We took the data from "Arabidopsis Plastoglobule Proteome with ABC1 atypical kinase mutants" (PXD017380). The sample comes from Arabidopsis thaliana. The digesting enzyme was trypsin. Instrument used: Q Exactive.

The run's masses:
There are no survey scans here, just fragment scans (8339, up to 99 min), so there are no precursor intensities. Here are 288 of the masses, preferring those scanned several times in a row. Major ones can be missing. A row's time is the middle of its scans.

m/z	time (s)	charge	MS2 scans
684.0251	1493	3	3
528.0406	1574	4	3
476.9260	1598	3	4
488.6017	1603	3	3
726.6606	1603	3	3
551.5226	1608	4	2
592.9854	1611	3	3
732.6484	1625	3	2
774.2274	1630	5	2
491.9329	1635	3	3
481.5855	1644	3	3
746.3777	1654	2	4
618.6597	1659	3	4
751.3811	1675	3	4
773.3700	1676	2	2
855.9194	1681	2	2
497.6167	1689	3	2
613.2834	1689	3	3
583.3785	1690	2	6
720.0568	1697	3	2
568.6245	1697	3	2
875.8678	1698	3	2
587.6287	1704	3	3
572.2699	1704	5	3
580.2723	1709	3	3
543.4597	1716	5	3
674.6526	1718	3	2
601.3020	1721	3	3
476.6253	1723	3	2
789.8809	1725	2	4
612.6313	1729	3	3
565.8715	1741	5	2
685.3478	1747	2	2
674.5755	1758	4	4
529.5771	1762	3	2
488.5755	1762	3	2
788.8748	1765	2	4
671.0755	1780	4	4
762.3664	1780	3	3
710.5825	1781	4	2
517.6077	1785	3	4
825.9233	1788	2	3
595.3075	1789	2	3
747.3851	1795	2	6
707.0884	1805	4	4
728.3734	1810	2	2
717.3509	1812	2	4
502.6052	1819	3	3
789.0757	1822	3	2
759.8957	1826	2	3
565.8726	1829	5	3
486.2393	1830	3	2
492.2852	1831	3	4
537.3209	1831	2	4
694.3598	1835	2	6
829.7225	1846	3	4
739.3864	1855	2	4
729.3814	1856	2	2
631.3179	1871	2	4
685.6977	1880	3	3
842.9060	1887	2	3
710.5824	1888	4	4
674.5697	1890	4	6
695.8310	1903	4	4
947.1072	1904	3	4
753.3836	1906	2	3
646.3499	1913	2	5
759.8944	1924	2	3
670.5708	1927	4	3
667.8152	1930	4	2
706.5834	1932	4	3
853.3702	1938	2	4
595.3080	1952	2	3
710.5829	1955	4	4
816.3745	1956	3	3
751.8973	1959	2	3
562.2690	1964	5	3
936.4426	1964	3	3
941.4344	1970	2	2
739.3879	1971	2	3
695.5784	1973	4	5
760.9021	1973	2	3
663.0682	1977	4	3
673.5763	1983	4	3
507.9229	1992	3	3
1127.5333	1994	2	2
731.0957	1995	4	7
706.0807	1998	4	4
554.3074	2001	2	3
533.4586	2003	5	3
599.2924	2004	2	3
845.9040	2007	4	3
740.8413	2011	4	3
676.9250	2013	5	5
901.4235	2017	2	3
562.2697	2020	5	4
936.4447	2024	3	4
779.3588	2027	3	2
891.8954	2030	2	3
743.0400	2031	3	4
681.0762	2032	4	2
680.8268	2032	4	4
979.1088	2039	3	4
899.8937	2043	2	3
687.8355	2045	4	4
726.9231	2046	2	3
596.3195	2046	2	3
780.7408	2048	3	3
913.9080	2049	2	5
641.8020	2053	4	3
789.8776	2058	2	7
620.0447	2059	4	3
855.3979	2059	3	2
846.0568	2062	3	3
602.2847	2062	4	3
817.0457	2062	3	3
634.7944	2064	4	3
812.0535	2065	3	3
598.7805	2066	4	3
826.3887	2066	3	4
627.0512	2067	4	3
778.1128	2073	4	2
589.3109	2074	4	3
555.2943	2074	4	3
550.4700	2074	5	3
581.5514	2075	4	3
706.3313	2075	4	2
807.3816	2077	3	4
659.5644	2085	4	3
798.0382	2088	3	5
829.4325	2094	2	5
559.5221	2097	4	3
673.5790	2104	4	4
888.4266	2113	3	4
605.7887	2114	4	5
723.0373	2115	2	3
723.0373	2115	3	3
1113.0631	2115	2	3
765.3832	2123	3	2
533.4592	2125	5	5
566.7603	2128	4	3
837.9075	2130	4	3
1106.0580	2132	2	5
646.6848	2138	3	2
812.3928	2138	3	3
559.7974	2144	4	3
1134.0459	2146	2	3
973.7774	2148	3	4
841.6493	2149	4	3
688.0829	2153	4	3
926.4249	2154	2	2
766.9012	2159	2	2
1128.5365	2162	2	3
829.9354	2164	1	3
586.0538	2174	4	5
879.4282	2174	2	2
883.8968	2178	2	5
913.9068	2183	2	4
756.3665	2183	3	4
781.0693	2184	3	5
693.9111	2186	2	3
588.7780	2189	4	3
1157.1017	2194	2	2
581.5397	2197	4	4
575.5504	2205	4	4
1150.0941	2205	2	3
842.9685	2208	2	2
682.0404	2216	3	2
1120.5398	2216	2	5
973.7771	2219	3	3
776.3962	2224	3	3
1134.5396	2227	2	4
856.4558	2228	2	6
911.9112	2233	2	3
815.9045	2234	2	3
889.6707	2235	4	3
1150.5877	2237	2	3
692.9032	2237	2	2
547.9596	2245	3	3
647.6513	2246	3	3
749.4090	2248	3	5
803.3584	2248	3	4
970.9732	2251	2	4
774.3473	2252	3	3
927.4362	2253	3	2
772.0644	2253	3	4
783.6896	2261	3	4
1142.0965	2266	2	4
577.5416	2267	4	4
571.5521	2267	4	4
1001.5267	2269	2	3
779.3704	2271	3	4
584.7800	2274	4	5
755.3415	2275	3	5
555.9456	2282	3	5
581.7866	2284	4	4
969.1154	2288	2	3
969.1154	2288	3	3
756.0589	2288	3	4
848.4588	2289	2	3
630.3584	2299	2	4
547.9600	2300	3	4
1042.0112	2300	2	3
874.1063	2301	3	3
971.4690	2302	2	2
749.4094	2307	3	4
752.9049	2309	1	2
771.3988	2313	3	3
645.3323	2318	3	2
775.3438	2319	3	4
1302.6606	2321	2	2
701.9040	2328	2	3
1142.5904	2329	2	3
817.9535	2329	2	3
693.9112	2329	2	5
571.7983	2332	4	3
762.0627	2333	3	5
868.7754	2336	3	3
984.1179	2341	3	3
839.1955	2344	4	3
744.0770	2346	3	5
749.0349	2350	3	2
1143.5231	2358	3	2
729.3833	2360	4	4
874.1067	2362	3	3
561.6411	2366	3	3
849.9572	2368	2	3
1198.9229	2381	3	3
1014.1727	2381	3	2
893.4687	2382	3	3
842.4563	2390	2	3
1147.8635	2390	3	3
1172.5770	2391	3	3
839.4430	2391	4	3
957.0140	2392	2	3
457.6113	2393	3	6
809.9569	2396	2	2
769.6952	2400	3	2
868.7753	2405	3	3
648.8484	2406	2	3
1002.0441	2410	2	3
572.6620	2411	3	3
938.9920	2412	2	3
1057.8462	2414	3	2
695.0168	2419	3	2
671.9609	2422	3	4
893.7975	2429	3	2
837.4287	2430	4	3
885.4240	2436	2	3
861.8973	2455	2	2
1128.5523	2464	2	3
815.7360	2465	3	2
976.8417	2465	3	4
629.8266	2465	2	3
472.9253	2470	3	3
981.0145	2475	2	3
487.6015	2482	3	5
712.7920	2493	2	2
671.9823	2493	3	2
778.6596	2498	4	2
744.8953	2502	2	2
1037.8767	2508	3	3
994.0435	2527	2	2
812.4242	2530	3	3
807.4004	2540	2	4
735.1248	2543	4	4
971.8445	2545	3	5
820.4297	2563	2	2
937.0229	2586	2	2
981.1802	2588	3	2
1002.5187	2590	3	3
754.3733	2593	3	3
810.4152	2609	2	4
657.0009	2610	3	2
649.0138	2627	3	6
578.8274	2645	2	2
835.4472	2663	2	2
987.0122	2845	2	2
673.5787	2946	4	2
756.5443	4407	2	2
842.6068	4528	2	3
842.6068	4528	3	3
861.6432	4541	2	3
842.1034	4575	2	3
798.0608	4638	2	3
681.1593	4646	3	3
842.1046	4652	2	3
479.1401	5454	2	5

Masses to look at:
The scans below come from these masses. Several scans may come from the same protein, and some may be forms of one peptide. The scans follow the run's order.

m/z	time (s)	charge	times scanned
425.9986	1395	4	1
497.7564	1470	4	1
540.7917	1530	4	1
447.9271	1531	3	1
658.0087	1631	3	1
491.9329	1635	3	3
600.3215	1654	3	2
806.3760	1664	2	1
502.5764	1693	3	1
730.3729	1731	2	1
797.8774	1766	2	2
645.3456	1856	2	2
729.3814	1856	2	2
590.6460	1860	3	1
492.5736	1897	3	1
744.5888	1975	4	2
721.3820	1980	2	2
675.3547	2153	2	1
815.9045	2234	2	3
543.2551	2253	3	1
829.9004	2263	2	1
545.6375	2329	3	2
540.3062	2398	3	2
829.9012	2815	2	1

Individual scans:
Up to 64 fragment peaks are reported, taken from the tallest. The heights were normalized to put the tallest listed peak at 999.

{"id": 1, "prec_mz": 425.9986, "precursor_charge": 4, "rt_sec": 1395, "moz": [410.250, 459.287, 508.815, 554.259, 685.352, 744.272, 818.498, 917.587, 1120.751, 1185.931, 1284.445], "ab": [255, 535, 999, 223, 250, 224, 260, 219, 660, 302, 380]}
Fragment matches: 459.287 y7++, 508.815 y8++, 554.259 b5-H2O, 685.352 b6, 818.498 y6
Proposed sequence: KQEEGIVVNK[+57.0215]FKPK - 0.20; else KQEEGIVVNKFK[+57.0215]PK - 0.20
Localization is not certain.
Source protein: Ferredoxin--NADP reductase, leaf isozyme 1, chloroplastic (LFNR1, Q9FKW6), if the peptide is right

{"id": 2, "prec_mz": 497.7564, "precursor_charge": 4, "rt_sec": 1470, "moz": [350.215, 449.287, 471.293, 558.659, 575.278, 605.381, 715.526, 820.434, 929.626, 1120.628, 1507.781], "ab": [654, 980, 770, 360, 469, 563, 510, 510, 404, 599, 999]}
Fragment matches: 350.215 b3, 449.287 b4, 471.293 y4, 575.278 y11++, 605.381 b6, 820.434 y7
Proposed sequence: HIVVVGSM[+15.9949]GGTNPDHPLNK - 0.90
Source protein: Uncharacterized protein At5g02240 (At5g02240, Q94EG6)

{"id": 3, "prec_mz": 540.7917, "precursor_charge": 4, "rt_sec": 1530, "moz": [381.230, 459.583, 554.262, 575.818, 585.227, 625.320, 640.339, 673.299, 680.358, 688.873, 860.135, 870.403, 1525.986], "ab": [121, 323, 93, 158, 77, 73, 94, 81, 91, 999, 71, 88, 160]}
Fragment matches: 381.230 y3, 459.583 y12+++, 554.262 b6-H2O, 575.818 y10++, 640.339 y11++, 680.358 y12-NH3++, 688.873 y12++
Proposed sequence: EGQSIGVIPEGIDK[+57.0215]NGKPHK - 0.20; else EGQSIGVIPEGIDKNGK[+57.0215]PHK - 0.20
Localization is not certain.
Source protein: Ferredoxin--NADP reductase, leaf isozyme 1, chloroplastic (LFNR1, Q9FKW6), if the peptide is right

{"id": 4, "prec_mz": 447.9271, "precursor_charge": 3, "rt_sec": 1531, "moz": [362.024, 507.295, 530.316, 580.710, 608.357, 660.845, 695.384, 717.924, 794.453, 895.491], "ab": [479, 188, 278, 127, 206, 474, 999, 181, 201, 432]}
Fragment matches: 507.295 y3, 530.316 b5-H2O, 608.357 y4, 695.384 y5, 794.453 y6, 895.491 y7
Proposed sequence: HVPITVSTFK[+57.0215]R - 0.70
Source protein: Peptidyl-prolyl cis-trans isomerase CYP28, chloroplastic (CYP28, O65220), if the peptide is right

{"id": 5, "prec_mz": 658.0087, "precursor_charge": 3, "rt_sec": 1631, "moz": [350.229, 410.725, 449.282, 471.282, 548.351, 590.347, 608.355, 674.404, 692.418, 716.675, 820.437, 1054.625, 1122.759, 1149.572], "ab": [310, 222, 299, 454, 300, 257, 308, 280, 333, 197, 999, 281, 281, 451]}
Fragment matches: 410.725 y7++, 449.282 b4, 548.351 b5, 608.355 y5, 674.404 b7-H2O, 692.418 b7, 820.437 y7, 1149.572 y11
Proposed sequence: HIVVVGSMGGTNPDHPLNK - 0.90
Source protein: Uncharacterized protein At5g02240 (At5g02240, Q94EG6)

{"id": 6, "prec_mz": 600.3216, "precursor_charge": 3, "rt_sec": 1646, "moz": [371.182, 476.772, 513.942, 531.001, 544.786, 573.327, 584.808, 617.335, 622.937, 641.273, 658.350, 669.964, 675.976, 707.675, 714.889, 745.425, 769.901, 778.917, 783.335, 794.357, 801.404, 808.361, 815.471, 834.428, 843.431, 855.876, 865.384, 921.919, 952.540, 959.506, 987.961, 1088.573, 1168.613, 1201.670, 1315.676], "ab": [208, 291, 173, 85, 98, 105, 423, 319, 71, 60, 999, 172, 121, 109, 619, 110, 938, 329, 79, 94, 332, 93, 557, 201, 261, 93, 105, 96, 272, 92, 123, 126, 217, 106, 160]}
Fragment matches: 476.772 y8++, 573.327 y5, 584.808 y10++, 658.350 y11++, 714.889 y12++, 769.901 y13-H2O++, 778.917 y13++, 815.471 y7, 834.428 y14-H2O++, 843.431 y14++, 952.540 y8, 1168.613 y10, 1315.676 y11
Proposed sequence: LEQLFSEHGK[+57.0215]VVEAR - 0.70
Source protein: 31 kDa ribonucleoprotein, chloroplastic (CP31A, Q04836), if the peptide is right

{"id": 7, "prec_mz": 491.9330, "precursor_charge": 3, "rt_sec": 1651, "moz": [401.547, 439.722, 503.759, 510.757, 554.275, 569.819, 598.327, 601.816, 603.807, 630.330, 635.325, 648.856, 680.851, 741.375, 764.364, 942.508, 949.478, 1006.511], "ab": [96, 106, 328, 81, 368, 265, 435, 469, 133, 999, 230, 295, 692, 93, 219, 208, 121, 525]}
Fragment matches: 401.547 y10+++, 503.759 y8++, 569.819 y10-CH4SO++, 598.327 y11-CH4SO++, 601.816 y10++, 630.330 y11++, 635.325 y5, 648.856 y12-CH4SO++, 680.851 y12++, 764.364 y6, 942.508 y8-CH4SO, 949.478 y7, 1006.511 y8
Proposed sequence: ITGPVGK[+57.0215]EMLM[+15.9949]PK - 0.45; else ITGPVGK[+57.0215]EM[+15.9949]LMPK - 0.15; else LTGPVGK[+57.0215]EM[+15.9949]LMPK - 0.15
Source protein: Ferredoxin--NADP reductase, leaf isozyme 1, chloroplastic (LFNR1, Q9FKW6) (or a close relative), if the peptide is right

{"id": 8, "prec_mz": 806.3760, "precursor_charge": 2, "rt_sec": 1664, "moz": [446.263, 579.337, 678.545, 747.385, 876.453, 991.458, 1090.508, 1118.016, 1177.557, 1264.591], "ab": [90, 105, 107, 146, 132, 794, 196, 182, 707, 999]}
Fragment matches: 446.263 y4, 747.385 y7, 991.458 y9, 1177.557 y11, 1264.591 y12
Proposed sequence: VTM[+15.9949]SSVDEAETAVEK - 0.90
Source protein: 31 kDa ribonucleoprotein, chloroplastic (CP31A, Q04836)

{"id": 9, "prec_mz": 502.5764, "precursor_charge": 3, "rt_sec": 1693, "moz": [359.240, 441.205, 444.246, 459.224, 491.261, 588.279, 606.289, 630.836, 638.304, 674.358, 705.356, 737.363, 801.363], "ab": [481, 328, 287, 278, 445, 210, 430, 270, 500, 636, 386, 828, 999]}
Fragment matches: 441.205 b4-H2O, 459.224 b4, 491.261 y4, 588.279 b5-H2O, 606.289 b5, 638.304 y5, 705.356 b6, 737.363 y6-CH4SO, 801.363 y6
Proposed sequence: KDNTFVYM[+15.9949]C[+71.0371]GLK - 0.40
Source protein: Ferredoxin--NADP reductase, leaf isozyme 1, chloroplastic (LFNR1, Q9FKW6) (or a close relative), if the peptide is right

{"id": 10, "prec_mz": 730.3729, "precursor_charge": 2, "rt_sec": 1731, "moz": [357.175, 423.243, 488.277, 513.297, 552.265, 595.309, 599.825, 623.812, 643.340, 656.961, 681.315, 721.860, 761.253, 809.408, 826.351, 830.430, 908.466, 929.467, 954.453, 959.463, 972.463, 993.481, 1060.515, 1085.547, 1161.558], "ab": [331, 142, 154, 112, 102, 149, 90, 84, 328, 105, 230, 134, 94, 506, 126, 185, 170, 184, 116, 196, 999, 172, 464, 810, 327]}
Fragment matches: 357.175 b4-H2O, 488.277 b5, 552.265 y4, 599.825 y9++, 643.340 y10++, 681.315 y5, 721.860 p-NH3++, 809.408 y6, 908.466 b8, 954.453 y7-H2O, 972.463 y7, 1085.547 y8
Proposed sequence: SSSLLYKEEFEK - 0.99
Source protein: Ferredoxin--NADP reductase, leaf isozyme 1, chloroplastic (LFNR1, Q9FKW6)

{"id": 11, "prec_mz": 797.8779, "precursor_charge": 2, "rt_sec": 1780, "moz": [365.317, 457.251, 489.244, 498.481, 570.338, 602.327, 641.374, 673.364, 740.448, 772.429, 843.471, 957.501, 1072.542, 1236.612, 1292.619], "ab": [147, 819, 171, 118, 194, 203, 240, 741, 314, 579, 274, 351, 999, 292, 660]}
Fragment matches: 457.251 y3, 570.338 y4, 641.374 y5
Proposed sequence: EEYGQTVM[+15.9949]AIFYK - 0.90
Source protein: ADP-ribosyl cyclase/cyclic ADP-ribose hydrolase (AXX17_At5g10950, A0A178UI46)

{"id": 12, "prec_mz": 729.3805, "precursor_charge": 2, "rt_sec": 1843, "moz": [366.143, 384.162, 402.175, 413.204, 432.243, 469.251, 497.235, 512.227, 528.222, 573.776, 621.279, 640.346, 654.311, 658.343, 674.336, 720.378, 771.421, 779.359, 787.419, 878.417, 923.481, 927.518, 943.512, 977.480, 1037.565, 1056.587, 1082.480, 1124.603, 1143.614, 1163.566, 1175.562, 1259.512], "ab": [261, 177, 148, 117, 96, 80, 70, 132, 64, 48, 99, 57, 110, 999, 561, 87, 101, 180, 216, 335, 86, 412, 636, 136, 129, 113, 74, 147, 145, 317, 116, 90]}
Fragment matches: 413.204 internal IP[+15.9949]EG, 432.243 y4, 497.235 b5-H2O, 654.311 b7-NH3, 674.336 y6, 720.378 p-H2O++, 787.419 y7, 943.512 y9, 1056.587 y10, 1143.614 y11
Proposed sequence: EGQSIGVIP[+15.9949]EGIDK - 0.40
Source protein: Ferredoxin--NADP reductase, leaf isozyme 1, chloroplastic (LFNR1, Q9FKW6), if the peptide is right

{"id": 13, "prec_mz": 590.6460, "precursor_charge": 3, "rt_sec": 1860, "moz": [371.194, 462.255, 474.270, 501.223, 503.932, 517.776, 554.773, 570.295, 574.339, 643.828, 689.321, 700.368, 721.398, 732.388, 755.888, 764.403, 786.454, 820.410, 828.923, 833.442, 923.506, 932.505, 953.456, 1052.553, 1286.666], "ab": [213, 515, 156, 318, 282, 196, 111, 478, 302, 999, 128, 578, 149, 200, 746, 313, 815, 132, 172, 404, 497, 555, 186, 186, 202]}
Fragment matches: 371.194 b3, 462.255 y8++, 474.270 y4, 517.776 y9-H2O++, 570.295 y10++, 643.828 y11++, 700.368 y12++, 755.888 y13-NH3++, 764.403 y13++, 786.454 y7, 820.410 y14-NH3++, 828.923 y14++, 923.506 y8, 1052.553 y9, 1286.666 y11
Proposed sequence: LEQLFSEHGK[+27.9949]VVEAR - 0.65
Source protein: 31 kDa ribonucleoprotein, chloroplastic (CP31A, Q04836), if the peptide is right

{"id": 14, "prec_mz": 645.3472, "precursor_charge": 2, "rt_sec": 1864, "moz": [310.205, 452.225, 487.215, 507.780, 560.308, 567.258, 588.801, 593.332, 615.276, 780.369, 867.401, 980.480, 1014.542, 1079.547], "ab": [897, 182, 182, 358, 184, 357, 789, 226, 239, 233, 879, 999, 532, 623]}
Fragment matches: 452.225 y4, 567.258 y5, 588.801 y11++, 780.369 y7, 867.401 y8, 980.480 y9, 1079.547 y10
Proposed sequence: IPVISNVDAQPH - 0.99
Source protein: hypothetical protein (AN1_LOCUS9423, A0A5S9X2M9)

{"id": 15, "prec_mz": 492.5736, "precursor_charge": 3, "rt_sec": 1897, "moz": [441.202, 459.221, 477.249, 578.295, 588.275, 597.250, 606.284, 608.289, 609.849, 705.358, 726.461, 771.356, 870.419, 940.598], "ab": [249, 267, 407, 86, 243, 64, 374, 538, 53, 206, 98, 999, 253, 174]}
Fragment matches: 441.202 b4-H2O, 459.221 b4, 477.249 y4, 578.295 a5, 588.275 b5-H2O, 606.284 b5, 608.289 y5, 705.358 b6, 771.356 y6, 870.419 y7
Proposed sequence: KDNTFVYMC[+57.0215]GLK - 0.90
Source protein: Ferredoxin--NADP reductase, leaf isozyme 1, chloroplastic (LFNR1, Q9FKW6) (or a close relative)

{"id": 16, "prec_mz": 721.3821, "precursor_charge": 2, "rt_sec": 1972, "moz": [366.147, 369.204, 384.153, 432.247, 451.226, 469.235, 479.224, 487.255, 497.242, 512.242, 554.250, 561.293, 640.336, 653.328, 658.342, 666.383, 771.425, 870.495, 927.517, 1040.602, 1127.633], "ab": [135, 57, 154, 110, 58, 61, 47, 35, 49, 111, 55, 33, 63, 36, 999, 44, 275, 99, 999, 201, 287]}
Fragment matches: 384.153 b4-H2O, 432.247 y4, 497.242 b5-H2O, 561.293 y5, 640.336 y6-H2O, 653.328 b7-H2O, 658.342 y6, 771.425 y7, 870.495 y8, 927.517 y9, 1040.602 y10, 1127.633 y11
Proposed sequence: EGQSIGVIPEGIDK - 0.99
Source protein: Ferredoxin--NADP reductase, leaf isozyme 1, chloroplastic (LFNR1, Q9FKW6)

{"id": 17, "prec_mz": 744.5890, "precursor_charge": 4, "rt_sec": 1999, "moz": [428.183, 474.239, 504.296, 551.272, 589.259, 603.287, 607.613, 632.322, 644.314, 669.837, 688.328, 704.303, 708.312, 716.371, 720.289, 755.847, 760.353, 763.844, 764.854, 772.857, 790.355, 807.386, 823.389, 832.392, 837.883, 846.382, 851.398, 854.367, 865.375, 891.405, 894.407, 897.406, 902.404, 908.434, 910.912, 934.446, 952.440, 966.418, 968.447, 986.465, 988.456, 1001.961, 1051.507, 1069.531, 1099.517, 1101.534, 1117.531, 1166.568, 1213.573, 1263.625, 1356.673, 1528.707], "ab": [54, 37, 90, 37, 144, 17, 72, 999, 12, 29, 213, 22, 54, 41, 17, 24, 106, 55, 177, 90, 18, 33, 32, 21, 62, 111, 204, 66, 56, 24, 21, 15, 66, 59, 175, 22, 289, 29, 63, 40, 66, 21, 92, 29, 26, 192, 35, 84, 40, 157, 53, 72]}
Fragment matches: nothing assigned
Proposed sequence: none found

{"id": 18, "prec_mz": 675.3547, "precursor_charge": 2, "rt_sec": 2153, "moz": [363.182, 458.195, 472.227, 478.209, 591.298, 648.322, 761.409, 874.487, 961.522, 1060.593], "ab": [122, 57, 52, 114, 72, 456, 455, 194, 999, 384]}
Fragment matches: 363.182 y3, 478.209 y4, 591.298 y5, 648.322 y6, 761.409 y7, 874.487 y8, 961.522 y9, 1060.593 y10
Proposed sequence: SAMVSIIGLDSEK - 0.99
Source protein: hypothetical protein (AN1_LOCUS9423, A0A5S9X2M9)

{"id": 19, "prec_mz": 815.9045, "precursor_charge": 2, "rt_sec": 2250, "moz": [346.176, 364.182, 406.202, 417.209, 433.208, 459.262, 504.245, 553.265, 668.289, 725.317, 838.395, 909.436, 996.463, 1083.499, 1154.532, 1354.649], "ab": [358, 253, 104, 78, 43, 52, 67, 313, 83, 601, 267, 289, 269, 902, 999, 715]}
Fragment matches: 346.176 b3-H2O, 364.182 b3, 433.208 internal IGDF, 459.262 b4-H2O, 553.265 y5, 668.289 y6, 725.317 y7, 838.395 y8, 909.436 y9, 996.463 y10, 1083.499 y11, 1154.532 y12, 1354.649 y14
Proposed sequence: LYSIASSAIGDFGDSK - 0.99
Source protein: Ferredoxin--NADP reductase, leaf isozyme 1, chloroplastic (LFNR1, Q9FKW6)

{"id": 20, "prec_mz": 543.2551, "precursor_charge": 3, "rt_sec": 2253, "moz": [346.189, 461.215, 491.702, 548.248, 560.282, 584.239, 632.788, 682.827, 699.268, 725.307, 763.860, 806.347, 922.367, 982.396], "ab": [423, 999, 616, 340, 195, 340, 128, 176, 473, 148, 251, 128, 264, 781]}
Fragment matches: 346.189 y3, 461.215 y4, 491.702 y8++, 548.248 y9++, 560.282 y5, 699.268 y6, 982.396 y8
Proposed sequence: VYVGNLPWDVDNGR with an aluminium ion in place of three protons (+23.958 Da); the site is not settled - 0.40
Source protein: 31 kDa ribonucleoprotein, chloroplastic (CP31A, Q04836), if the peptide is right

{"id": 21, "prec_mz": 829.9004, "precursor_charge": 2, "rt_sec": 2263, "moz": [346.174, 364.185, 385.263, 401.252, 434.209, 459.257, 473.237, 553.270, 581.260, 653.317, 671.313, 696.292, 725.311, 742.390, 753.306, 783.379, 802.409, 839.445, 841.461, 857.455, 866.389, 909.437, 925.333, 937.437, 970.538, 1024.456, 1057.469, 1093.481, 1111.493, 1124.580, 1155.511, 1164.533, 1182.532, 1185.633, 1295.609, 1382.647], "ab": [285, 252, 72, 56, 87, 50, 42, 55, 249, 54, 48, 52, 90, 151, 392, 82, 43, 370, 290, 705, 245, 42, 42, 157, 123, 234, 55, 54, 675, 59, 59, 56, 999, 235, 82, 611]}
Against scan 19, this peptide measures about 27.99 Da heavier. The peaks in common include that scan's b3. Moved by the same mass: that scan's y5 to 581.260, y6 to 696.292, y7 to 753.306, y8 to 866.389, y9 to 937.437.
Fragment matches: 346.174 b3-H2O, 364.185 b3, 459.257 b4-H2O, 581.260 y5, 696.292 y6, 753.306 y7, 866.389 y8, 937.437 y9, 1024.456 y10, 1093.481 y11-H2O, 1111.493 y11, 1164.533 y12-H2O, 1182.532 y12, 1295.609 y13, 1382.647 y14
Proposed sequence: LYSIASSAIGDFGDS[+27.9949]K - 0.85
Source protein: Ferredoxin--NADP reductase, leaf isozyme 1, chloroplastic (LFNR1, Q9FKW6)

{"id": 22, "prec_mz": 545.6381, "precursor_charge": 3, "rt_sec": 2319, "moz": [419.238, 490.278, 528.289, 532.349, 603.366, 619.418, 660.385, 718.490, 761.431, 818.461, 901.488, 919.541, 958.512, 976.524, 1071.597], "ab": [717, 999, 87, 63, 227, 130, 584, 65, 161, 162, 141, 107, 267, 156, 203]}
Fragment matches: 419.238 y3, 490.278 y4, 528.289 b5-H2O, 603.366 y5, 660.385 y6, 761.431 y7, 818.461 y8, 901.488 y9-H2O, 958.512 y10-H2O, 976.524 y10, 1071.597 y11-H2O
Proposed sequence: ATIIM[+15.9949]LGTGTGIAPFR - 0.90
Source protein: Ferredoxin--NADP reductase, leaf isozyme 1, chloroplastic (LFNR1, Q9FKW6)

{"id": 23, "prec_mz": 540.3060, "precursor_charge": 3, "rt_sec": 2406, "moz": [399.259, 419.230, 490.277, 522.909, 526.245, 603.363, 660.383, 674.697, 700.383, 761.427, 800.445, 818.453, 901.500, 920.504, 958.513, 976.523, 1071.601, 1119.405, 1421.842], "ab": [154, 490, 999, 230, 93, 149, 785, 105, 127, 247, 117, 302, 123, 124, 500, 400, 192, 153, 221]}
Against scan 22, the neutral mass is about 16.00 Da lighter. Recurring here: scan 22's y4, y5, y6, y7, y8 and y10.
Fragment matches: 399.259 b4, 490.277 y4, 603.363 y5, 660.383 y6, 761.427 y7, 800.445 y8-H2O, 818.453 y8, 958.513 y10-H2O, 976.523 y10, 1071.601 y11-H2O
Proposed sequence: ATIIMLGTGTGIAPFR - 0.90
Source protein: Ferredoxin--NADP reductase, leaf isozyme 1, chloroplastic (LFNR1, Q9FKW6)

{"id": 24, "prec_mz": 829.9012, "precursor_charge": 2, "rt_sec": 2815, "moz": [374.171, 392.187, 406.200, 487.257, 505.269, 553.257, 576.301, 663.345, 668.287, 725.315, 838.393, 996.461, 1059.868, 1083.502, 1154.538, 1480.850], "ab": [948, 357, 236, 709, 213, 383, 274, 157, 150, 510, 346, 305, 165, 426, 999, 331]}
Compared with scan 19, this peptide measures about 27.99 Da heavier. The peaks in common include that scan's y5, y6, y7, y8, y10, y11 and y12.
Fragment matches: 374.171 b3-H2O, 392.187 b3, 406.200 y4, 487.257 b4-H2O, 505.269 b4, 553.257 y5, 576.301 b5, 663.345 b6, 668.287 y6, 725.315 y7, 838.393 y8, 996.461 y10, 1083.502 y11, 1154.538 y12
Proposed sequence: [+27.9949]-LYSIASSAIGDFGDSK - 0.90
Source protein: Ferredoxin--NADP reductase, leaf isozyme 1, chloroplastic (LFNR1, Q9FKW6)

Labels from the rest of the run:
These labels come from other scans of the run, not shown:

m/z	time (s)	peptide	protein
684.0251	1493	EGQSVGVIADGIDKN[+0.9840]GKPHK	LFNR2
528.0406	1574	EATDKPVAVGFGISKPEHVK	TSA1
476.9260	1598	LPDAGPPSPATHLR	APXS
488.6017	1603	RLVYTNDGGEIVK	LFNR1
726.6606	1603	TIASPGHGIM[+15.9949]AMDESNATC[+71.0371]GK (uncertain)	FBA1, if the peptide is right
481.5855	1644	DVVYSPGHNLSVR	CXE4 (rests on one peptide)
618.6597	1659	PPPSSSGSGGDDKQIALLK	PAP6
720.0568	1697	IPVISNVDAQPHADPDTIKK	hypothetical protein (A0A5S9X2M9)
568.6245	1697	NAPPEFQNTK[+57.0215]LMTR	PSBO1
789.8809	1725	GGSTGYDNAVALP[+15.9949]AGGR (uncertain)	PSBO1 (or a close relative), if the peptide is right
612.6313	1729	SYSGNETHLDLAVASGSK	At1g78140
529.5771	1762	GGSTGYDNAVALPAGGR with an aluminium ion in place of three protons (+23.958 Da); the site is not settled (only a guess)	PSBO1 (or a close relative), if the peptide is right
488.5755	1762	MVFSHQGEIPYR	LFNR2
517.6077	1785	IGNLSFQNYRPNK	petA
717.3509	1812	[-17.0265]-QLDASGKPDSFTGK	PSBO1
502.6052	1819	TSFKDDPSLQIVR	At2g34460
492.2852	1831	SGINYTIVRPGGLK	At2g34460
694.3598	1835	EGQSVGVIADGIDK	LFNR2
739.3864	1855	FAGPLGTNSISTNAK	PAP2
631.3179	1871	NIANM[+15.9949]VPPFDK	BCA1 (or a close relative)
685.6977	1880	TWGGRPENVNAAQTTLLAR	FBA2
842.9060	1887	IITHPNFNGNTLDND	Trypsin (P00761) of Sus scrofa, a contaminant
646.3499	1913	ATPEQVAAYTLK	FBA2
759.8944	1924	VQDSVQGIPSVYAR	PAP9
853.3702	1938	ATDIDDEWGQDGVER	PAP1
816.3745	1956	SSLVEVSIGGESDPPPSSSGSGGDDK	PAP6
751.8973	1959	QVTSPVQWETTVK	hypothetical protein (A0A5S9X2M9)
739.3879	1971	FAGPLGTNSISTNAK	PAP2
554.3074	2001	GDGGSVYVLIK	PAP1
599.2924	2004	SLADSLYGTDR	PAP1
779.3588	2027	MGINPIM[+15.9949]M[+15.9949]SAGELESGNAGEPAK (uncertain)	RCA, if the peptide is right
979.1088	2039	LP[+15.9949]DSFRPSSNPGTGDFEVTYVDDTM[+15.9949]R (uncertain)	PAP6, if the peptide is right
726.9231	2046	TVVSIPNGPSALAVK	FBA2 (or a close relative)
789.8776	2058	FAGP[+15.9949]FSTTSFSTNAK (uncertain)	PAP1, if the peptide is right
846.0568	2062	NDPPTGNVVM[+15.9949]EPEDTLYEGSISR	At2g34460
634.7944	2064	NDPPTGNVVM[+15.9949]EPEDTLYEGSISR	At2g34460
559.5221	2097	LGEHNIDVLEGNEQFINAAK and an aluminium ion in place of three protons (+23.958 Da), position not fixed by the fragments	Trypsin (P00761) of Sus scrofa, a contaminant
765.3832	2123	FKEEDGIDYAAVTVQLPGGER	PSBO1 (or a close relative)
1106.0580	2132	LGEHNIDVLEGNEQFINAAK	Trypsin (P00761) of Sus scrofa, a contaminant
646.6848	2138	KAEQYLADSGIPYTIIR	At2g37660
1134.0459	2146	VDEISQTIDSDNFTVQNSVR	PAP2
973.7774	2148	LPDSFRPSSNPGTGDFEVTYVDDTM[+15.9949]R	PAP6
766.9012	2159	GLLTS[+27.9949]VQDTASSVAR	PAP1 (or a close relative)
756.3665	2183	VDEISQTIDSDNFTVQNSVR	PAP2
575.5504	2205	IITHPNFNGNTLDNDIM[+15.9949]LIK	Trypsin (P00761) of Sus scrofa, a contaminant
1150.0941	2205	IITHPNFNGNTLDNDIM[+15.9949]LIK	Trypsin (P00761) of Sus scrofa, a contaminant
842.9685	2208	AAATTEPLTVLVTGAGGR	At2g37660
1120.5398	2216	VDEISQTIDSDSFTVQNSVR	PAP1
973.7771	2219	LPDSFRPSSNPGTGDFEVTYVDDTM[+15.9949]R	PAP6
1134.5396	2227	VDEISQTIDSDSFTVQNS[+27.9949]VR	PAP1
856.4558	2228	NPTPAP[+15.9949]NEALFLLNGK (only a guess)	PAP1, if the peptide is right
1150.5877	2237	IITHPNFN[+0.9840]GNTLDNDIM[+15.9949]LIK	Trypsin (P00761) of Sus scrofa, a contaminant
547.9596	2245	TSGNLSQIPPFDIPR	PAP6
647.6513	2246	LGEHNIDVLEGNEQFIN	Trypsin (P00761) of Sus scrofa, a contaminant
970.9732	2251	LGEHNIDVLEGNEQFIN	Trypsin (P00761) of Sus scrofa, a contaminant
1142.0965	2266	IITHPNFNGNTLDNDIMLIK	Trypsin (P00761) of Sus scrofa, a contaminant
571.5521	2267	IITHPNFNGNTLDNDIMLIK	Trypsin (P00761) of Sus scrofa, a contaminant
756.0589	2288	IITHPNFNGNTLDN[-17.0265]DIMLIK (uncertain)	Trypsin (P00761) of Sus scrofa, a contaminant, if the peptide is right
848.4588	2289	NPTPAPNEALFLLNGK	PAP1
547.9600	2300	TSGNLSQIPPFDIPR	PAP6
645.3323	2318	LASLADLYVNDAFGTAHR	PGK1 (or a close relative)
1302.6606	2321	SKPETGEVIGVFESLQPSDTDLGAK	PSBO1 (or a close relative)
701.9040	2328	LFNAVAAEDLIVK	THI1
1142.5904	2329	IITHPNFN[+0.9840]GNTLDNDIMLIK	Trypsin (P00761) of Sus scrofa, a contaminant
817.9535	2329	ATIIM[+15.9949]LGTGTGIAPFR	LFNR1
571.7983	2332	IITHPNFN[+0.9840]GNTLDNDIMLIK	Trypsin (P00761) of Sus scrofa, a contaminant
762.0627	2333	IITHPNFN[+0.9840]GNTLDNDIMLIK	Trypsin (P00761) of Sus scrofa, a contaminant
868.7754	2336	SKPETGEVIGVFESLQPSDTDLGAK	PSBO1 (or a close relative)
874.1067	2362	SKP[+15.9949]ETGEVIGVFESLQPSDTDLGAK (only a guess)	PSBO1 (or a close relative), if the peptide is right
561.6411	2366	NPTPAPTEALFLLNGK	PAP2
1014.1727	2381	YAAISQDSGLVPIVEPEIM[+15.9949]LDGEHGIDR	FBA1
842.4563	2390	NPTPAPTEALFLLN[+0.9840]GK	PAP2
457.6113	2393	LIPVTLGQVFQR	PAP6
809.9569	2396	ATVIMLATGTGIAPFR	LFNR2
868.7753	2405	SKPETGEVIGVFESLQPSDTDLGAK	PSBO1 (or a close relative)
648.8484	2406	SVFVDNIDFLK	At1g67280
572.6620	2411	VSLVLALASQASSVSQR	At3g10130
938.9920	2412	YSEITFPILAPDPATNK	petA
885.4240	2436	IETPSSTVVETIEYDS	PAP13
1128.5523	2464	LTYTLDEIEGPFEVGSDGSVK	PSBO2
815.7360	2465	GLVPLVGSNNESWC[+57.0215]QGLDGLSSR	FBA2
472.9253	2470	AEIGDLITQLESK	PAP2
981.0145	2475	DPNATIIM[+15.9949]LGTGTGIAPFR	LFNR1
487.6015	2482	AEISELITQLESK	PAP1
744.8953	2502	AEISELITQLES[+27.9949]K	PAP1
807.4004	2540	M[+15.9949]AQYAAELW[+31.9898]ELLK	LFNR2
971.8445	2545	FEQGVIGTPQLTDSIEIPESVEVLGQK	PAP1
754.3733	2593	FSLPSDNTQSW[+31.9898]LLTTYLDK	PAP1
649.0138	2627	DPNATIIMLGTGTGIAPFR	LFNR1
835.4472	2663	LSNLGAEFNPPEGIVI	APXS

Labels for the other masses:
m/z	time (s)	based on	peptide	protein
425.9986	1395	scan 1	KQEEGIVVNK[+57.0215]FKPK (only a guess)	LFNR1, if the peptide is right
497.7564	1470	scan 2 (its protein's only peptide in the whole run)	HIVVVGSM[+15.9949]GGTNPDHPLNK	At5g02240 (rests on one peptide)
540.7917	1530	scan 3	EGQSIGVIPEGIDK[+57.0215]NGKPHK (only a guess)	LFNR1, if the peptide is right
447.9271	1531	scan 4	HVPITVSTFK[+57.0215]R (uncertain)	CYP28, if the peptide is right
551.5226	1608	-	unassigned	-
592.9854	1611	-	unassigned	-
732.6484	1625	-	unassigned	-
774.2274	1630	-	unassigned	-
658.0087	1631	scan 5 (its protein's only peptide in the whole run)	HIVVVGSMGGTNPDHPLNK	At5g02240 (rests on one peptide)
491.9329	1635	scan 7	ITGPVGK[+57.0215]EMLM[+15.9949]PK (only a guess)	LFNR1 (or a close relative), if the peptide is right
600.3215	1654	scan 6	LEQLFSEHGK[+57.0215]VVEAR (uncertain)	CP31A, if the peptide is right
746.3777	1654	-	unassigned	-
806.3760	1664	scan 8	VTM[+15.9949]SSVDEAETAVEK	CP31A
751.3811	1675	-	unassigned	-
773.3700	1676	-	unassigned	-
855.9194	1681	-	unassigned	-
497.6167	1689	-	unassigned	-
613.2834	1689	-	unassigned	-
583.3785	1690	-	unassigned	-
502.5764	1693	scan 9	KDNTFVYM[+15.9949]C[+71.0371]GLK (only a guess)	LFNR1 (or a close relative), if the peptide is right
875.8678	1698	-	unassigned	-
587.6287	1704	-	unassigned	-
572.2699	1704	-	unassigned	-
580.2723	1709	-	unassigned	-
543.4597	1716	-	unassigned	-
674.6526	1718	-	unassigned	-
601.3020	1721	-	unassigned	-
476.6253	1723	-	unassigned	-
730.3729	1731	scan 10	SSSLLYKEEFEK	LFNR1
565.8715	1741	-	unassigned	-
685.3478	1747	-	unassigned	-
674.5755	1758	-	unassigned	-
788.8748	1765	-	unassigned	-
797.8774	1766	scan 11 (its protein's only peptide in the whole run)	EEYGQTVM[+15.9949]AIFYK	ADP-ribosyl cyclase/cyclic ADP-ribose hydrolase (A0A178UI46) (rests on one peptide)
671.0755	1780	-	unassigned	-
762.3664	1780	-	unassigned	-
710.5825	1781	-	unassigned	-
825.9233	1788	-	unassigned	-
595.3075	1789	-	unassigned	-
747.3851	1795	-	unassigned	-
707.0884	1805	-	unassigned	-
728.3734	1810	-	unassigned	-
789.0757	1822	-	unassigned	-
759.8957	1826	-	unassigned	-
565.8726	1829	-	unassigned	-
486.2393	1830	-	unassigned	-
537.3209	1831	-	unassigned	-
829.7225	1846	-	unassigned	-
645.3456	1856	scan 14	IPVISNVDAQPH	hypothetical protein (A0A5S9X2M9)
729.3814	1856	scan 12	EGQSIGVIP[+15.9949]EGIDK (only a guess)	LFNR1, if the peptide is right
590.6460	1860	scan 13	LEQLFSEHGK[+27.9949]VVEAR (uncertain)	CP31A, if the peptide is right
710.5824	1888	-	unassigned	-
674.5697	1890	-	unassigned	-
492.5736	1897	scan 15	KDNTFVYMC[+57.0215]GLK	LFNR1 (or a close relative)
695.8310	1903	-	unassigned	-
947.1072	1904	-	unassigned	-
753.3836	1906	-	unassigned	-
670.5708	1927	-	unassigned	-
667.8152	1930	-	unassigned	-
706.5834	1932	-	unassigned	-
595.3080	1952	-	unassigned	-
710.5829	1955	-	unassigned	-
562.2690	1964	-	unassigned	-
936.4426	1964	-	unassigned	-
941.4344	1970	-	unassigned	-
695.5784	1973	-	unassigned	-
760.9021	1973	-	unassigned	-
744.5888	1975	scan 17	unassigned	-
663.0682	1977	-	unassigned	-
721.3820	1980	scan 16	EGQSIGVIPEGIDK	LFNR1
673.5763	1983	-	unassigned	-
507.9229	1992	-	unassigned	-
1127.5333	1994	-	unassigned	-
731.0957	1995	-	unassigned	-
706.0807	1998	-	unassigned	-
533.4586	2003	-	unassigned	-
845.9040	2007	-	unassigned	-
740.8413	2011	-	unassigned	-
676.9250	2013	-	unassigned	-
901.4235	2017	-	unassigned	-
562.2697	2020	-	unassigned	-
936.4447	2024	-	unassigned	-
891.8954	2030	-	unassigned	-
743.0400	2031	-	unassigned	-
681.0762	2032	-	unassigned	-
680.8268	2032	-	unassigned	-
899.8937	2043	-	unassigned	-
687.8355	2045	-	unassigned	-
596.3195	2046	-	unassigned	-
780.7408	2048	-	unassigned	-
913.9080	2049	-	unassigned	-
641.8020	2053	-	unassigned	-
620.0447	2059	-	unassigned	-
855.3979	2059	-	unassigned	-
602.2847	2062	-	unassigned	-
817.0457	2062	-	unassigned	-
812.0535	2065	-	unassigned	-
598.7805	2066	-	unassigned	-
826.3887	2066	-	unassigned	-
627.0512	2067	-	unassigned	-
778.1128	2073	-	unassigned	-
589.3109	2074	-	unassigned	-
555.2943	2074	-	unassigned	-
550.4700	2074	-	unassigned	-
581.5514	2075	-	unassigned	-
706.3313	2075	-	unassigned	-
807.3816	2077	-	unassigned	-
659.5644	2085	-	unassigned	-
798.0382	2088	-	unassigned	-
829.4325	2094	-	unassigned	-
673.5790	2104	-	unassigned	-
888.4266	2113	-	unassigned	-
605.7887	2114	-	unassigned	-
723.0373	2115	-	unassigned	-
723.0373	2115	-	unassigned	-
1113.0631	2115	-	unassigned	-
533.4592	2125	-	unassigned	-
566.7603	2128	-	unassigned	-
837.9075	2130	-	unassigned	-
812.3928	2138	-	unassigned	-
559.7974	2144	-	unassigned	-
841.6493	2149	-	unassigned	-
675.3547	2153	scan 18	SAMVSIIGLDSEK	hypothetical protein (A0A5S9X2M9)
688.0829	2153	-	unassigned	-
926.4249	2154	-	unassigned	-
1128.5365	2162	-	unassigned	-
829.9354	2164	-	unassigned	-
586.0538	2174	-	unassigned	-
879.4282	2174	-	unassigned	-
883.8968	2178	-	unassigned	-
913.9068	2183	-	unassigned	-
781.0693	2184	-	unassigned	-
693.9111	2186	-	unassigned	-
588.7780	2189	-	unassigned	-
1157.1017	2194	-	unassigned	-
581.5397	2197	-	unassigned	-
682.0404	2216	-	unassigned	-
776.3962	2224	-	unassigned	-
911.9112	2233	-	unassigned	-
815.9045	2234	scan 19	LYSIASSAIGDFGDSK	LFNR1
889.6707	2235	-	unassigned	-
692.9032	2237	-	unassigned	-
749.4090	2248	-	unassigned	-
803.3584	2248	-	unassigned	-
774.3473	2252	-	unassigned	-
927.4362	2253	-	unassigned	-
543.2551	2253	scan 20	VYVGNLPWDVDNGR, carrying an aluminium ion in place of three protons (+23.958 Da) at an undetermined site (only a guess)	CP31A, if the peptide is right
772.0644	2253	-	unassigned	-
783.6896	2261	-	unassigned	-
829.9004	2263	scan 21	LYSIASSAIGDFGDS[+27.9949]K	LFNR1
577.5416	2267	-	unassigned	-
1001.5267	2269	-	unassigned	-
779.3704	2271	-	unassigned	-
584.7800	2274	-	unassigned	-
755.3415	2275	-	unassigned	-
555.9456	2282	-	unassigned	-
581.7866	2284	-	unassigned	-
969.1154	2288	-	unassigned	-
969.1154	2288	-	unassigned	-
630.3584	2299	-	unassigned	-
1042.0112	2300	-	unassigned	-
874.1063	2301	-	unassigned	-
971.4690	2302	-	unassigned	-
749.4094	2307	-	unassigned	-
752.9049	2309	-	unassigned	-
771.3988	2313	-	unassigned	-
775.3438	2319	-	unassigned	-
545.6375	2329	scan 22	ATIIM[+15.9949]LGTGTGIAPFR	LFNR1
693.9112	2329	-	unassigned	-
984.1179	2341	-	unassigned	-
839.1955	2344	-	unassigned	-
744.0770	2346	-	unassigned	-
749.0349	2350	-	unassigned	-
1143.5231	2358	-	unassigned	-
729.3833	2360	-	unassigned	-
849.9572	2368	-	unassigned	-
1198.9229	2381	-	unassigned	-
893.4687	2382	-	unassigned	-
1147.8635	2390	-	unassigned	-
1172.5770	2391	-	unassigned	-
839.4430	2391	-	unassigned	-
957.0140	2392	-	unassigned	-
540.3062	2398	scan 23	ATIIMLGTGTGIAPFR	LFNR1
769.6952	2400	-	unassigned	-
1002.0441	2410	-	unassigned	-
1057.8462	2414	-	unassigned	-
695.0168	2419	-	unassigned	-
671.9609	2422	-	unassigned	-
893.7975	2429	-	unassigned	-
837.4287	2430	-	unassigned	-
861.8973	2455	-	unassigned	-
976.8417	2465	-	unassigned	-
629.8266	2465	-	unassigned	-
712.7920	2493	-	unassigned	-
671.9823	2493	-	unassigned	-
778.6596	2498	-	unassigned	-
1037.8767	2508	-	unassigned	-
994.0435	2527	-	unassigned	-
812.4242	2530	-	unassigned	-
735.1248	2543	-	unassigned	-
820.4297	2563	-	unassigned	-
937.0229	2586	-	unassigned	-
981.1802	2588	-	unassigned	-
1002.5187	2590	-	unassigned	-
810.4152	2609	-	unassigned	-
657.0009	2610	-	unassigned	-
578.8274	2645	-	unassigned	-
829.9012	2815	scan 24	[+27.9949]-LYSIASSAIGDFGDSK	LFNR1
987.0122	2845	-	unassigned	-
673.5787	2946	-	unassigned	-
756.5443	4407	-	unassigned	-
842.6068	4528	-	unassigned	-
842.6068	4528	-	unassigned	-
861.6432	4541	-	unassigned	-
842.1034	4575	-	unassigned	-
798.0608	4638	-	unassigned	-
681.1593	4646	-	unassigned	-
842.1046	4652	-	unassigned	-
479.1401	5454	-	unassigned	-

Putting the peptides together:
- Scans 10, 15, 16, 19, 21, 22, 23 and 24: 5 peptides of Ferredoxin--NADP reductase, leaf isozyme 1, chloroplastic (LFNR1, Q9FKW6). These scans cover residues 118-131, 140-155, 209-224, 253-264 and 310-321 of its 360 residues. 1 of the peptides could also come from a close relative. Scans 1, 3, 7, 9 and 12 may belong here too.
- Scans 14 and 18: 2 peptides of hypothetical protein (AN1_LOCUS9423, A0A5S9X2M9). These scans cover residues 220-232 and 320-331 of its 393 residues.